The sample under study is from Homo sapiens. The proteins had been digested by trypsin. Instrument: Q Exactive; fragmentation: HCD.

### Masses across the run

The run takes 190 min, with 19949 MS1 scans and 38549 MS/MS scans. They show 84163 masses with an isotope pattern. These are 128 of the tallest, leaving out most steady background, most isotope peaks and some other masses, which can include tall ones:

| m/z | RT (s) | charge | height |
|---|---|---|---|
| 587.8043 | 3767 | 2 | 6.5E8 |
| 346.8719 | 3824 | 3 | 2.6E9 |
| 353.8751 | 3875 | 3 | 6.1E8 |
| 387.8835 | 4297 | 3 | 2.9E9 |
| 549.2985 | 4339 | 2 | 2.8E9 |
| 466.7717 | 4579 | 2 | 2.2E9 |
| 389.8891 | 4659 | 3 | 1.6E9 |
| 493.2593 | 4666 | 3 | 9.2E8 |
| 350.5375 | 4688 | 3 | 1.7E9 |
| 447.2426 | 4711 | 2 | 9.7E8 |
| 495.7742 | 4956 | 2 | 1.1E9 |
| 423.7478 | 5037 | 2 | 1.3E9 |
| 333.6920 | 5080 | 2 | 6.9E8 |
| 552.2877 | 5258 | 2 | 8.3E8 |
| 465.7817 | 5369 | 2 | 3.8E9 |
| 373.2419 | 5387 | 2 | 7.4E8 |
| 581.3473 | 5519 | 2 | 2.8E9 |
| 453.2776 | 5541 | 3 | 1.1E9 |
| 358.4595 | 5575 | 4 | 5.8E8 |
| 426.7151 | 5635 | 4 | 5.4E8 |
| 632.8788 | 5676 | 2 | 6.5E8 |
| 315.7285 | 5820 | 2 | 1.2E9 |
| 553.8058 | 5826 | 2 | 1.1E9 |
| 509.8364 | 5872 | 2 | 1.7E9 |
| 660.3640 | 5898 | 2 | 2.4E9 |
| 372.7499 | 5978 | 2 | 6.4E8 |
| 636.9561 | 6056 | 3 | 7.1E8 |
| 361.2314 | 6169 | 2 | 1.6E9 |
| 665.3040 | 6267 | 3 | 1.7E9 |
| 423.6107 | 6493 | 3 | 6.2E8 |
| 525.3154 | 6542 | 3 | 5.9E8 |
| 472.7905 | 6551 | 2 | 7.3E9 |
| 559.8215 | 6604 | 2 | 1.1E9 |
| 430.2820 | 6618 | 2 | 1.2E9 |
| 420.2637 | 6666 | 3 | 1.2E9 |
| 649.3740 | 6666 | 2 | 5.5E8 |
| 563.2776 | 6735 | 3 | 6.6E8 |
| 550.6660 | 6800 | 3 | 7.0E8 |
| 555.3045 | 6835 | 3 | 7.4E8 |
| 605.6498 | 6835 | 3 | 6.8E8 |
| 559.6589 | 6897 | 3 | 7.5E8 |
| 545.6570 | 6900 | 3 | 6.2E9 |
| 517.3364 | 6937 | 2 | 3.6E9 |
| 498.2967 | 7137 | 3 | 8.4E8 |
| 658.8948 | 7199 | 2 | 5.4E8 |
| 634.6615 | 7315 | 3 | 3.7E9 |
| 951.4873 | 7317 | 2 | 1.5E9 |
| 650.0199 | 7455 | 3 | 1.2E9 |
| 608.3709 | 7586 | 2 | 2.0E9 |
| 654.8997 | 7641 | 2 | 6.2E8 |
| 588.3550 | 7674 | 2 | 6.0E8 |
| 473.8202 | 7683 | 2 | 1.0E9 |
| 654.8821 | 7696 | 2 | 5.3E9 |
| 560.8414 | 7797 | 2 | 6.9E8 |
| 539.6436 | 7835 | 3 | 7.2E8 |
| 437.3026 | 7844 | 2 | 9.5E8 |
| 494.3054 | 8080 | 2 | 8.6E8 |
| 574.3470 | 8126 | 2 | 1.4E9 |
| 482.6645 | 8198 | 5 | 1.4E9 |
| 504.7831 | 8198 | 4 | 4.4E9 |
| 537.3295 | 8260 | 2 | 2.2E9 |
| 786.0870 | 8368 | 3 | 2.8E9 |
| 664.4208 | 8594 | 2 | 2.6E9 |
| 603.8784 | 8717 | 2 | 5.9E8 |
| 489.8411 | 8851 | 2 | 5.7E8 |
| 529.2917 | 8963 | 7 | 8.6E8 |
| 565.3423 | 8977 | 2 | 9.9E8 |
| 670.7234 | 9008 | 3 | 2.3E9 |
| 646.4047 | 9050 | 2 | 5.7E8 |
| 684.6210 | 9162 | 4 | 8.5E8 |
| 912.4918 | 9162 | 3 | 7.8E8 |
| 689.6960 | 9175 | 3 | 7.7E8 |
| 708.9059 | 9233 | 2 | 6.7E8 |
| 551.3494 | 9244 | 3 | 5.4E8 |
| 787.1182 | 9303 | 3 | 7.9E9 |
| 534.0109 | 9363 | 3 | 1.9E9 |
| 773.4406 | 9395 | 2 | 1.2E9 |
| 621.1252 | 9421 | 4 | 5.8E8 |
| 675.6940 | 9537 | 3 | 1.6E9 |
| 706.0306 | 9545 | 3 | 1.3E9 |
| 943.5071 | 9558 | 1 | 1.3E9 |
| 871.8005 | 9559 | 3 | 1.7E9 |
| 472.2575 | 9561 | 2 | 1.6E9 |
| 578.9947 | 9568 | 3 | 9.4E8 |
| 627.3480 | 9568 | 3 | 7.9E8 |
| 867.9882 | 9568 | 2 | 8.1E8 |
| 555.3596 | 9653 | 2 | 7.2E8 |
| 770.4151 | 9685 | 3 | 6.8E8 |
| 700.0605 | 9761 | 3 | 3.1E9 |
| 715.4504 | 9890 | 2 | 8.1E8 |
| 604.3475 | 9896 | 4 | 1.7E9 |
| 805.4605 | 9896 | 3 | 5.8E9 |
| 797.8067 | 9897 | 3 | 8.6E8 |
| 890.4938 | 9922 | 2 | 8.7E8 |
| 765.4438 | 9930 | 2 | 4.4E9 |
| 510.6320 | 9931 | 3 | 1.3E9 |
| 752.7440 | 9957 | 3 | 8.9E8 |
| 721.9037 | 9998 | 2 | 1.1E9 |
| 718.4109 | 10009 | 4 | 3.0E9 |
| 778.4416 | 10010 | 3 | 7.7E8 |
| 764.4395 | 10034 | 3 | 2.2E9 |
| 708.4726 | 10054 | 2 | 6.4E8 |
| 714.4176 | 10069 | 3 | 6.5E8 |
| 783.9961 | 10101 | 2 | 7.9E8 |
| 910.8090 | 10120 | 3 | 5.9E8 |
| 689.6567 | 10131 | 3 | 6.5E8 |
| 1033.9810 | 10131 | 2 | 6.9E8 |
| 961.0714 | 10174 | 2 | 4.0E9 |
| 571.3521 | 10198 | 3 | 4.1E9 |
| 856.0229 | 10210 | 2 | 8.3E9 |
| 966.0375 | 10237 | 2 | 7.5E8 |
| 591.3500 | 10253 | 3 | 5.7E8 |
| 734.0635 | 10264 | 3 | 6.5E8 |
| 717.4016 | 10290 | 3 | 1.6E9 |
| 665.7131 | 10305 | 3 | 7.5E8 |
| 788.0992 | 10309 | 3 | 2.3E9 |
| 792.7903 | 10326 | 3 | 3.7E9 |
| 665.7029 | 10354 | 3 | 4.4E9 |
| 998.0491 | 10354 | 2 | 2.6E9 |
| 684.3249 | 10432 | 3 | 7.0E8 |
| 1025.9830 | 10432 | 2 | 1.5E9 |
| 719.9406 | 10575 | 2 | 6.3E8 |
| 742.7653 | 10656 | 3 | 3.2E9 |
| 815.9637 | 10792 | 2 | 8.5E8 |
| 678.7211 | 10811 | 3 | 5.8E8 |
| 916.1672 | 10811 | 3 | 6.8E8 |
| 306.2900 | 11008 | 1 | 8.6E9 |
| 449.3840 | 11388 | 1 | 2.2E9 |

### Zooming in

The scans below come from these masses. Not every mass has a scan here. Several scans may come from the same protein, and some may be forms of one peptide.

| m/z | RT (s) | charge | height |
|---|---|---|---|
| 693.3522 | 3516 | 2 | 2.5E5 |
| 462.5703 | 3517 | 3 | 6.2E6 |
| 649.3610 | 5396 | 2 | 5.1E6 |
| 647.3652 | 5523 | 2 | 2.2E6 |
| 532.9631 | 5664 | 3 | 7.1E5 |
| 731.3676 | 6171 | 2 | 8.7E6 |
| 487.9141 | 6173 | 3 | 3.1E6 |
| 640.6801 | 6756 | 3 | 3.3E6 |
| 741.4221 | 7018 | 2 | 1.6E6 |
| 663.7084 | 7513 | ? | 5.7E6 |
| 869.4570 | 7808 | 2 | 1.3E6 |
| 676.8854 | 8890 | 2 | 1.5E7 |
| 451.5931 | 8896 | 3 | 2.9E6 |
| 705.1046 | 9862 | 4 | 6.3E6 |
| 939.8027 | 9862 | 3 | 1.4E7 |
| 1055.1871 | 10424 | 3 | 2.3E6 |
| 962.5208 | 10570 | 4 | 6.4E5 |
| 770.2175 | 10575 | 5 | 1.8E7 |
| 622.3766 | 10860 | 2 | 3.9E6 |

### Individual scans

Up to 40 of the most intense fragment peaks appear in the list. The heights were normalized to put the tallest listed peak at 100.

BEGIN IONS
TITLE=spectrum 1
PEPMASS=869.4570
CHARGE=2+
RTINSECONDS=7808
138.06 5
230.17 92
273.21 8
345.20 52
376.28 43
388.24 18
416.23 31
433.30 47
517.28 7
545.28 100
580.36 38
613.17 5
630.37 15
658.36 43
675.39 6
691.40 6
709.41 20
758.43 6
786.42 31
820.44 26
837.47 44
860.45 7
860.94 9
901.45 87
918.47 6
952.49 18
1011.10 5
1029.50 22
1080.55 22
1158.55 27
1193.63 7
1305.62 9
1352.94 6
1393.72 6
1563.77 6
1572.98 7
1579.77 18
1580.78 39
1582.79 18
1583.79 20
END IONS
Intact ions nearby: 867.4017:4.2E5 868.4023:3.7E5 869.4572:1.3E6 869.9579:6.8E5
Matches:
  (tmt)-DAELQDQEFGK(tmt) (prob. 0.99)
Peak identities:
- 230.17: whole tag
- 345.20: b1
- 376.28: y1
- 388.24: a2
- 416.23: b2
- 433.30: y2
- 517.28: a3
- 545.28: b3
- 580.36: y3
- 630.37: a4
- 658.36: b4
- 691.40: y4-H2O
- 709.41: y4
- 758.43: a5
- 786.42: b5
- 820.44: y5-NH3
- 837.47: y5
- 860.45: prec-H2O(2+)
- 860.94: prec-NH3(2+)
- 901.45: b6
- 952.49: y6
- 1029.50: b7
- 1080.55: y7
- 1158.55: b8
- 1193.63: y8
- 1305.62: b9
- 1393.72: y10

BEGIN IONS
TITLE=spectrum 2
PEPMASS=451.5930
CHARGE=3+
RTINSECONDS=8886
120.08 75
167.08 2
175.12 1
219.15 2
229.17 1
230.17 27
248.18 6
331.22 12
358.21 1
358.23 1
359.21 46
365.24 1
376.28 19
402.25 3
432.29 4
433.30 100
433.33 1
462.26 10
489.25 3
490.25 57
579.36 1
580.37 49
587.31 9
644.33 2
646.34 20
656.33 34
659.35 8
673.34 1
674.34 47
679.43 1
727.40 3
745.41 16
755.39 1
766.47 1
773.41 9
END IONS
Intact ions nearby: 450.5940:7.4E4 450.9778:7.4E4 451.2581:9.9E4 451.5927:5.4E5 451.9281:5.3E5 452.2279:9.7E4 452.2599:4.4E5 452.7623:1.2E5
Matches:
  (tmt)-EMPSVFGK(tmt) (prob. 0.99)
Peak identities:
- 120.08: F immonium
- 230.17: whole tag
- 331.22: a1
- 359.21: b1
- 376.28: y1
- 433.30: y2
- 462.26: a2
- 490.25: b2
- 580.37: y3
- 587.31: b3
- 646.34: a4
- 656.33: b4-H2O
- 674.34: b4
- 679.43: y4
- 745.41: a5
- 755.39: b5-H2O
- 766.47: y5
- 773.41: b5

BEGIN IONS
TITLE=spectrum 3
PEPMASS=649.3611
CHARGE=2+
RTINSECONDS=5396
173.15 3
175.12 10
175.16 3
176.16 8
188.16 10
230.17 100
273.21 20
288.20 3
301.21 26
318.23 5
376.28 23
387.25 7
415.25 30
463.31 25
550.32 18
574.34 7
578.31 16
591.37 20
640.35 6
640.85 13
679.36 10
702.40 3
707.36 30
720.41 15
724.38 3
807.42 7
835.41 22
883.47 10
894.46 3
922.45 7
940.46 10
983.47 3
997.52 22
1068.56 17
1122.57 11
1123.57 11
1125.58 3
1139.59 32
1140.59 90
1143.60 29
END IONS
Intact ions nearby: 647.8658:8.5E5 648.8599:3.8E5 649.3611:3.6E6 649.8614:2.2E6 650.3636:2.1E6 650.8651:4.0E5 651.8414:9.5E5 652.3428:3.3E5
Matches:
  (tmt)-ANYEQSK(tmt) (prob. 0.99)
Peak identities:
- 230.17: whole tag
- 273.21: a1
- 301.21: b1
- 376.28: y1
- 387.25: a2
- 415.25: b2
- 463.31: y2
- 550.32: a3
- 574.34: y3-NH3
- 578.31: b3
- 591.37: y3
- 640.35: prec-H2O(2+)
- 640.85: prec-NH3(2+)
- 679.36: a4
- 702.40: y4-H2O
- 707.36: b4
- 720.41: y4
- 807.42: a5
- 835.41: b5
- 883.47: y5
- 922.45: b6
- 997.52: y6

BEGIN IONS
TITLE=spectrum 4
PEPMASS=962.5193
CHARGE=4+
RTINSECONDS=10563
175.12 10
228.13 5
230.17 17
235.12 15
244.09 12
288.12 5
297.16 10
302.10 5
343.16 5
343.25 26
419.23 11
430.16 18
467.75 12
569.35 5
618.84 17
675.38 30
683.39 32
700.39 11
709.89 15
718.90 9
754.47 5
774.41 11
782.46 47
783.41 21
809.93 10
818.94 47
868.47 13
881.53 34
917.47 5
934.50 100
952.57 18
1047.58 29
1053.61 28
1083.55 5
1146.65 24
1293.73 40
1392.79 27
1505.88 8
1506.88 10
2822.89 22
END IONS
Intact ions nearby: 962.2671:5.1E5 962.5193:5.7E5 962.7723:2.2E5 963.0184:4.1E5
Matches:
  (tmt)-LPENVVAM(ox)SNLSEAVQDADLLVFVIPHQFIHR (prob. 0.90)
Peak identities:
- 175.12: y1
- 228.13: internal-NL
- 230.17: whole tag
- 235.12: internal-PH
- 244.09: internal-EN
- 288.12: internal-SEA
- 302.10: internal-DAD
- 343.16: internal-ENV
- 343.25: b1
- 419.23: y6(2+)
- 430.16: internal-QDAD
- 467.75: y7(2+)
- 569.35: b3
- 683.39: b4
- 700.39: y5
- 754.47: a5
- 782.46: b5
- 881.53: b6
- 917.47: y7-NH3
- 934.50: y7
- 952.57: b7
- 1047.58: y8
- 1146.65: y9
- 1293.73: y10
- 1392.79: y11
- 1505.88: y12
- 1506.88: y12 iso1

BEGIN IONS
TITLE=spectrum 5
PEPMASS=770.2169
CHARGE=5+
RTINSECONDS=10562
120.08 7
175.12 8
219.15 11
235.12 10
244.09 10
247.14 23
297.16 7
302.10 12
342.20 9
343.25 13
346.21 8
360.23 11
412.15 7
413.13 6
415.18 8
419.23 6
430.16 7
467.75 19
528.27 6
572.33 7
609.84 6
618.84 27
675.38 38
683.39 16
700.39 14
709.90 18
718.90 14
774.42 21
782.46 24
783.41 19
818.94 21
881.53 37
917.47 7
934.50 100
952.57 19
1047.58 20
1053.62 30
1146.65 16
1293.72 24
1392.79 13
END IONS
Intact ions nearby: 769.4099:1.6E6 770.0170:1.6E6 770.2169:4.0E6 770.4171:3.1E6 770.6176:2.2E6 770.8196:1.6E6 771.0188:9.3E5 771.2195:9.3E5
Same neutral mass as scan 4, at another charge and at about the same time. Recurring here: that scan's y5, y6(2+), y7, y7(2+), y8, y9, y10 and y11.
Matches:
  (tmt)-LPENVVAM(ox)SNLSEAVQDADLLVFVIPHQFIHR (prob. 0.90)
Peak identities:
- 120.08: F immonium
- 175.12: y1
- 219.15: internal-VF-CO
- 235.12: internal-PH
- 244.09: internal-EN
- 247.14: internal-VF
- 302.10: internal-DAD
- 342.20: internal-DLL
- 343.25: b1
- 346.21: internal-VFV
- 360.23: internal-LVF
- 415.18: internal-DADL
- 419.23: y6(2+)
- 430.16: internal-QDAD
- 467.75: y7(2+)
- 572.33: y4
- 683.39: b4
- 700.39: y5
- 782.46: b5
- 881.53: b6
- 917.47: y7-NH3
- 934.50: y7
- 952.57: b7
- 1047.58: y8
- 1146.65: y9
- 1293.72: y10
- 1392.79: y11

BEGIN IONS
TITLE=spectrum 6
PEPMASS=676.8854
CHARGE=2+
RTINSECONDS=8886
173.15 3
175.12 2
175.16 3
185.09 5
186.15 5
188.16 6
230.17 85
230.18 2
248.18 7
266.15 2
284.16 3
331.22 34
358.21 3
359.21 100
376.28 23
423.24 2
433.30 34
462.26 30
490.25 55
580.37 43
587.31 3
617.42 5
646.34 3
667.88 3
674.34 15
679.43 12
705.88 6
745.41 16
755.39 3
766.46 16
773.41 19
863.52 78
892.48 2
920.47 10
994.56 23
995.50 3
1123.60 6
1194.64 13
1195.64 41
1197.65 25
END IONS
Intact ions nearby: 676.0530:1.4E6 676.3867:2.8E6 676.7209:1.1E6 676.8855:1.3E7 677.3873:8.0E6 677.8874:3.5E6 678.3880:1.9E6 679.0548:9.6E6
The same neutral mass as scan 2, at another charge and at about the same time. The peaks in common include scan 2's b3, b4, b5, y1, y2, y3, y4 and y5.
Matches:
  (tmt)-EMPSVFGK(tmt) (prob. 0.99)
Peak identities:
- 185.09: internal-PS
- 230.17: whole tag
- 266.15: internal-PSV-H2O
- 284.16: internal-PSV
- 331.22: a1
- 359.21: b1
- 376.28: y1
- 433.30: y2
- 462.26: a2
- 490.25: b2
- 580.37: y3
- 587.31: b3
- 646.34: a4
- 667.88: prec-H2O(2+)
- 674.34: b4
- 679.43: y4
- 745.41: a5
- 755.39: b5-H2O
- 766.46: y5
- 773.41: b5
- 863.52: y6
- 892.48: a6
- 920.47: b6
- 994.56: y7

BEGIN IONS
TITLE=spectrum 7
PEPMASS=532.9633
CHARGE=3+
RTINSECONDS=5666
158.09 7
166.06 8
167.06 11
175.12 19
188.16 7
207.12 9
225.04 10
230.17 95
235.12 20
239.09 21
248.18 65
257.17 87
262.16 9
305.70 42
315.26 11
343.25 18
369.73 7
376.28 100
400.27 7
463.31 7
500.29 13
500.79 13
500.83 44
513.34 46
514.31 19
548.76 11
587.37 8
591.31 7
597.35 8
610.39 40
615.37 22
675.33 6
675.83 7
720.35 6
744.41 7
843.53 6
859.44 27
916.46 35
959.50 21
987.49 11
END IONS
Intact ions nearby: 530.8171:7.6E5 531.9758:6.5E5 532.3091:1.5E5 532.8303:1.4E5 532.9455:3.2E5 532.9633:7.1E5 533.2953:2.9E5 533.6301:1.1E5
Matches:
  (tmt)-IGNTEDGAPHK(tmt) (prob. 0.99)
Peak identities:
- 207.12: internal-PH-CO
- 230.17: whole tag
- 235.12: internal-PH
- 257.17: y2(2+)
- 305.70: y3(2+)
- 315.26: a1
- 343.25: b1
- 369.73: y5(2+)
- 376.28: y1
- 400.27: b2
- 513.34: y2
- 514.31: b3
- 587.37: a4
- 597.35: b4-H2O
- 610.39: y3
- 615.37: b4
- 744.41: b5
- 859.44: b6
- 916.46: b7
- 959.50: a8
- 987.49: b8

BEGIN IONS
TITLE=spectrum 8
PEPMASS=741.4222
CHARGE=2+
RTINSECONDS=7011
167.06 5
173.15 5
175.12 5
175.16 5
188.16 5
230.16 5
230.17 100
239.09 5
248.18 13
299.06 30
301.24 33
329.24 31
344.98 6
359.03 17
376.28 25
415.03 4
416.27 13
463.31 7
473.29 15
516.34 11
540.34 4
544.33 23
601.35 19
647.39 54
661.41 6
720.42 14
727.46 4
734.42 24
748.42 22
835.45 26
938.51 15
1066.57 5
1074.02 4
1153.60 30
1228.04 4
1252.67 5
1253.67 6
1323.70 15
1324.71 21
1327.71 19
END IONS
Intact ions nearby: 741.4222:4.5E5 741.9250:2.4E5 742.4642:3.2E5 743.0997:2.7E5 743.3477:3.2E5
Matches:
  (tmt)-VSGAGFSPSSK(tmt) (prob. 0.99)
Peak identities:
- 230.17: whole tag
- 301.24: a1
- 329.24: b1
- 376.28: y1
- 416.27: b2
- 463.31: y2
- 473.29: b3
- 516.34: a4
- 544.33: b4
- 601.35: b5
- 647.39: y4
- 720.42: a6
- 734.42: y5
- 748.42: b6
- 835.45: b7
- 938.51: y7
- 1066.57: y9
- 1153.60: y10

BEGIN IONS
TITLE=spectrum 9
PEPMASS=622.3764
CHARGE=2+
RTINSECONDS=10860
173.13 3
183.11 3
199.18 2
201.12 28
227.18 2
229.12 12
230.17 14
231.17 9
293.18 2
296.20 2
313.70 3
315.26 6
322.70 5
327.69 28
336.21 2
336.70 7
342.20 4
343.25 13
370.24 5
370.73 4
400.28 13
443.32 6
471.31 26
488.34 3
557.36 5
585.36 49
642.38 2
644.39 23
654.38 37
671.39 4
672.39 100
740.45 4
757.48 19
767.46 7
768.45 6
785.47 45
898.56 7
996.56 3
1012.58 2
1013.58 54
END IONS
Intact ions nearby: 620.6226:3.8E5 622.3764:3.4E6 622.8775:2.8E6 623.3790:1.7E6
Matches:
  (tmt)-LGANSLLDLV (prob. 0.99)
Peak identities:
- 173.13: internal-SL-CO
- 183.11: internal-SL-H2O
- 199.18: internal-LL-CO
- 201.12: internal-SL
- 227.18: internal-LL
- 229.12: internal-LD
- 230.17: whole tag
- 231.17: y2
- 315.26: a1
- 342.20: internal-LLD
- 343.25: b1
- 400.28: b2
- 443.32: a3
- 471.31: b3
- 557.36: a4
- 585.36: b4
- 644.39: a5
- 654.38: b5-H2O
- 672.39: b5
- 757.48: a6
- 767.46: b6-H2O
- 768.45: b6-NH3
- 785.47: b6
- 898.56: b7
- 996.56: b8-NH3
- 1013.58: b8

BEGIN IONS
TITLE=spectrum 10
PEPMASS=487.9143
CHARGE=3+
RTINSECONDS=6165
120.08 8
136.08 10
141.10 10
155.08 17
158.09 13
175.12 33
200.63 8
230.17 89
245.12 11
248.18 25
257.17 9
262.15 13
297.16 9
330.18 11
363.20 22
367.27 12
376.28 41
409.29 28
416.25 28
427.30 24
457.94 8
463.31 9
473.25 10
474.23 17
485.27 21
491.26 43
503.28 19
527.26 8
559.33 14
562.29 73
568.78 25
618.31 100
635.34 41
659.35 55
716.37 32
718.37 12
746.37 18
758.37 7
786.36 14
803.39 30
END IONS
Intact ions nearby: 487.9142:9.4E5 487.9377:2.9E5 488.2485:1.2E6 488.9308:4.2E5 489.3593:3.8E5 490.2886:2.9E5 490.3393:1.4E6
Matches:
  (tmt)-WSDQGPAQTSR (prob. 0.99)
Peak identities:
- 155.08: internal-GP
- 158.09: y1-NH3
- 175.12: y1
- 230.17: whole tag
- 245.12: y2-NH3
- 262.15: y2
- 297.16: internal-PAQ
- 330.18: y6(2+)
- 363.20: y3
- 416.25: b1
- 473.25: y4-H2O
- 474.23: y4-NH3
- 485.27: b2-H2O
- 491.26: y4
- 503.28: b2
- 562.29: y5
- 618.31: b3
- 659.35: y6
- 716.37: y7
- 718.37: a4
- 746.37: b4
- 786.36: b5-NH3
- 803.39: b5

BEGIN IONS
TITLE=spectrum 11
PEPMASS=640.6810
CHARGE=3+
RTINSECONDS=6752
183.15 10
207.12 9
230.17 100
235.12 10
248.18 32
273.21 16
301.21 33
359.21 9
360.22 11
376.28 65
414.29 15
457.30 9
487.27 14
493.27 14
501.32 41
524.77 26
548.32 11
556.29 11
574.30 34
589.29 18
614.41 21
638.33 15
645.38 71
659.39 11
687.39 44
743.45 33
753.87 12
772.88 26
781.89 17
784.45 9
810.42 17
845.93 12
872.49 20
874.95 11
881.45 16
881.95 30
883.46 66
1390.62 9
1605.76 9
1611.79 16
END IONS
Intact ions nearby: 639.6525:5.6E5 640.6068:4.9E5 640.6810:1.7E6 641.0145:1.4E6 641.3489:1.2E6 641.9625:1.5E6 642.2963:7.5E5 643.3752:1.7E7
Matches:
  (tmt)-ALSIEESC(cam)RPGDK(tmt) (prob. 0.99)
Peak identities:
- 230.17: whole tag
- 273.21: a1
- 301.21: b1
- 376.28: y1
- 414.29: b2
- 501.32: b3
- 524.77: y7(2+)
- 548.32: y3
- 589.29: y8(2+)
- 614.41: b4
- 638.33: b9(2+)
- 645.38: y4
- 743.45: b5
- 753.87: y11(2+)
- 772.88: b12(2+)
- 784.45: y5-NH3
- 810.42: y12(2+)
- 872.49: b6

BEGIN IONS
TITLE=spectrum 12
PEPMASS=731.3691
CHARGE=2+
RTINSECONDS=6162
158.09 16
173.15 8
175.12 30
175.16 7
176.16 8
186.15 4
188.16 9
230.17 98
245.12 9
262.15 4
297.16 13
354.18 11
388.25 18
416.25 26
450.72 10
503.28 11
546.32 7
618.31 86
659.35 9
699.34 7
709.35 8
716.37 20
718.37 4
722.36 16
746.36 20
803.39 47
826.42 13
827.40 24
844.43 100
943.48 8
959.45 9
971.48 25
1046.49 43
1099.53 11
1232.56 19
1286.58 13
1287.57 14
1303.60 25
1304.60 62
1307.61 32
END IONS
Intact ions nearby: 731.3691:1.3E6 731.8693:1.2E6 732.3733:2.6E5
The same neutral mass as scan 10, at another charge and at about the same time. The peaks in common include scan 10's b2, b3, b4, b5, y1, y2, y6 and y7.
Matches:
  (tmt)-WSDQGPAQTSR (prob. 0.99)
Peak identities:
- 158.09: y1-NH3
- 175.12: y1
- 230.17: whole tag
- 245.12: y2-NH3
- 262.15: y2
- 297.16: internal-PAQ
- 354.18: internal-QGPA
- 388.25: a1
- 416.25: b1
- 503.28: b2
- 618.31: b3
- 659.35: y6
- 699.34: y7-NH3
- 716.37: y7
- 718.37: a4
- 722.36: prec-H2O(2+)
- 746.36: b4
- 803.39: b5
- 826.42: y8-H2O
- 827.40: y8-NH3
- 844.43: y8
- 943.48: a7
- 959.45: y9
- 971.48: b7
- 1046.49: y10
- 1099.53: b8

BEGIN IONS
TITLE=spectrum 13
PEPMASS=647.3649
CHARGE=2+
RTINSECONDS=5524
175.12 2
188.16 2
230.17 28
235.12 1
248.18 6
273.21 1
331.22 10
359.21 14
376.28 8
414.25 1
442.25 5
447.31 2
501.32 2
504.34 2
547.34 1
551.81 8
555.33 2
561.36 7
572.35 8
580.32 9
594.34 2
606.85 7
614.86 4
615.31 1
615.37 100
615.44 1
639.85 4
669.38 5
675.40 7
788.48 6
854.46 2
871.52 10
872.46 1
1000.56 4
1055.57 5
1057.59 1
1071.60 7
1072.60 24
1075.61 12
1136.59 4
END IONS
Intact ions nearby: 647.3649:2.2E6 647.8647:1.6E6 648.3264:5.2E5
Matches:
  (tmt)-EM(ox)LNGQK(tmt) (prob. 0.95)
Peak identities:
- 230.17: whole tag
- 331.22: a1
- 359.21: b1
- 376.28: y1
- 442.25: b2-CH4SO
- 504.34: y2
- 555.33: b3-CH4SO
- 561.36: y3
- 615.37: prec-CH4SO(2+)
- 669.38: b4-CH4SO
- 675.40: y4
- 788.48: y5
- 854.46: b6-CH4SO
- 871.52: y6-CH4SO

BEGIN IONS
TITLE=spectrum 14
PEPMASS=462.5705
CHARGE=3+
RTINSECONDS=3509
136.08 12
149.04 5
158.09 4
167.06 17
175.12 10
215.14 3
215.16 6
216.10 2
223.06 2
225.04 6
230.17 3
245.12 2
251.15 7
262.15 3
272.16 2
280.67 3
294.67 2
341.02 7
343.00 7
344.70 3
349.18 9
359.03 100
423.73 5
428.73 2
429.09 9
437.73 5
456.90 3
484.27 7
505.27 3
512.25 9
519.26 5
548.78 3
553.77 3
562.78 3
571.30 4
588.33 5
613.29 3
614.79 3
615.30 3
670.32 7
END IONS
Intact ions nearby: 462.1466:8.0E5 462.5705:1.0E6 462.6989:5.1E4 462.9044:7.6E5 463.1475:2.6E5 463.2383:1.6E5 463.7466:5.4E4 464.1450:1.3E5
Matches:
  (tmt)-RDSQGTYSSR (prob. 0.99)
Peak identities:
- 136.08: Y immonium
- 158.09: y1-NH3
- 175.12: y1
- 230.17: whole tag
- 245.12: y2-NH3
- 251.15: b2(2+)
- 262.15: y2
- 294.67: b3(2+)
- 349.18: y3
- 428.73: b6-H2O(2+)
- 437.73: b6(2+)
- 456.90: prec-NH3(3+)
- 484.27: b2-NH3
- 512.25: y4
- 519.26: b7(2+)
- 553.77: b8-H2O(2+)
- 562.78: b8(2+)
- 571.30: b3-NH3
- 588.33: b3
- 613.29: y5
- 670.32: y6

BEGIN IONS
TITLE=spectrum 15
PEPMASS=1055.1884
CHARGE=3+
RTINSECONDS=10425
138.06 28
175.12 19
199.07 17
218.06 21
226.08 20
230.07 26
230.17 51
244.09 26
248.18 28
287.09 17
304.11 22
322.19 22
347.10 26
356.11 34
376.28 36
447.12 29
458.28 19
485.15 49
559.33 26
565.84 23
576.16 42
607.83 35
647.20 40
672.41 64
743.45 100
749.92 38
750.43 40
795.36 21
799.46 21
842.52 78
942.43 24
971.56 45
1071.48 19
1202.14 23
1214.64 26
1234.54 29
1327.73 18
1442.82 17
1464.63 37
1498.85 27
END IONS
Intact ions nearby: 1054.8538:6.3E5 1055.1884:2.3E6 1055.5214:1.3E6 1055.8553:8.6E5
Matches:
  (tmt)-EVTLAVENELQGSVTEYEFSQEEFR selected as M+1 (prob. 0.90)
Peak identities:
- 175.12: y1
- 226.08: internal-EN-H2O
- 230.17: whole tag
- 244.09: internal-EN
- 322.19: y2
- 458.28: b2
- 559.33: b3
- 672.41: b4
- 743.45: b5
- 795.36: y6
- 842.52: b6
- 942.43: y7
- 971.56: b7
- 1071.48: y8
- 1214.64: b9
- 1234.54: y9
- 1327.73: b10
- 1464.63: y11

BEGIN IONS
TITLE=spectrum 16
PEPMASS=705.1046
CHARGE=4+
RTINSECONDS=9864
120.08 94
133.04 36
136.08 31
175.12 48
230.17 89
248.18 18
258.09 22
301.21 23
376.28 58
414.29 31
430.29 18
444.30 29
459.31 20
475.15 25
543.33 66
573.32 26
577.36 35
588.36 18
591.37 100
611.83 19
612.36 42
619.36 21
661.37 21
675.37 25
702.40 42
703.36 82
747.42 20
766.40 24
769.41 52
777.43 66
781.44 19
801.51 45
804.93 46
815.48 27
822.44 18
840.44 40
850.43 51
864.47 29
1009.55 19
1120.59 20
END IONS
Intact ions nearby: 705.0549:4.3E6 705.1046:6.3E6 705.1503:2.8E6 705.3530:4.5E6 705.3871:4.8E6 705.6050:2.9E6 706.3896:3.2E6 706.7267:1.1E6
Matches:
  (tmt)-ALEC(cam)FC(cam)QAASEVGK(tmt)EEFLDR (prob. 0.99)
Peak identities:
- 120.08: F immonium
- 133.04: C(cam) immonium
- 175.12: y1
- 230.17: whole tag
- 301.21: b1
- 414.29: b2
- 543.33: b3
- 611.83: y8(2+)
- 661.37: y9(2+)
- 675.37: a4
- 703.36: b4
- 769.41: y11(2+)
- 804.93: y12(2+)
- 822.44: a5
- 840.44: y13(2+)
- 850.43: b5

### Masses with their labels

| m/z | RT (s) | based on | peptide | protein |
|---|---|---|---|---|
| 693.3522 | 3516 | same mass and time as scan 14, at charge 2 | (tmt)-RDSQGTYSSR | TNKS1BP1 |
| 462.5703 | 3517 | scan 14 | (tmt)-RDSQGTYSSR | TNKS1BP1 |
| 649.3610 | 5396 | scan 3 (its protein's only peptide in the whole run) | (tmt)-ANYEQSK(tmt) | PLEKHA6 (rests on one peptide) |
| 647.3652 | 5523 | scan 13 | (tmt)-EM(ox)LNGQK(tmt) | GPD1L |
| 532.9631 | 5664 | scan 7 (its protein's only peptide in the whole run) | (tmt)-IGNTEDGAPHK(tmt) | UBE2O (rests on one peptide) |
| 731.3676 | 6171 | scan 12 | (tmt)-WSDQGPAQTSR | TNKS1BP1 |
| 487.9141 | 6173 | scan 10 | (tmt)-WSDQGPAQTSR | TNKS1BP1 |
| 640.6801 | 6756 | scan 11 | (tmt)-ALSIEESC(cam)RPGDK(tmt) | SDHA |
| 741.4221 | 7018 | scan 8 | (tmt)-VSGAGFSPSSK(tmt) | TNKS1BP1 |
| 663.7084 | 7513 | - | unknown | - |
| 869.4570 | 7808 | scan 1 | (tmt)-DAELQDQEFGK(tmt) | TNKS1BP1 |
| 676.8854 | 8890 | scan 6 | (tmt)-EMPSVFGK(tmt) | EHD2 (or a close relative) |
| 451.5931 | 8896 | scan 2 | (tmt)-EMPSVFGK(tmt) | EHD2 (or a close relative) |
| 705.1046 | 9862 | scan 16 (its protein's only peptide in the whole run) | (tmt)-ALEC(cam)FC(cam)QAASEVGK(tmt)EEFLDR | NUP160 (rests on one peptide) |
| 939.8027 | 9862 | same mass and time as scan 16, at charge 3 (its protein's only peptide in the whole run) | (tmt)-ALEC(cam)FC(cam)QAASEVGK(tmt)EEFLDR | NUP160 (rests on one peptide) |
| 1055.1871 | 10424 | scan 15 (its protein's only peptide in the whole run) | (tmt)-EVTLAVENELQGSVTEYEFSQEEFR selected as M+1 | NUP160 (rests on one peptide) |
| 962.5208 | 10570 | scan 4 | (tmt)-LPENVVAM(ox)SNLSEAVQDADLLVFVIPHQFIHR | GPD1L |
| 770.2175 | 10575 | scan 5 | (tmt)-LPENVVAM(ox)SNLSEAVQDADLLVFVIPHQFIHR | GPD1L |
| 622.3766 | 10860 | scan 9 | (tmt)-LGANSLLDLV | SDHA |

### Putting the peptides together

- Scans 1, 8, 10, 12 and 14: 4 peptides of 182 kDa tankyrase-1-binding protein (TNKS1BP1, Q9C0C2). These scans cover residues 849-869, 1132-1142 and 1532-1542 of its 1729 residues.
- Scans 4, 5 and 13: 2 peptides of Glycerol-3-phosphate dehydrogenase 1-like protein (GPD1L, Q8N335). These scans cover residues 71-102 and 292-298 of its 351 residues.
- Scans 9 and 11: 2 peptides of Succinate dehydrogenase [ubiquinone] flavoprotein subunit, mitochondrial (SDHA, P31040). These scans cover residues 452-461 and 468-480 of its 664 residues.
- Scans 15 and 16: 2 peptides of Nuclear pore complex protein Nup160 (NUP160, Q12769). These scans cover residues 497-521 and 926-945 of its 1436 residues.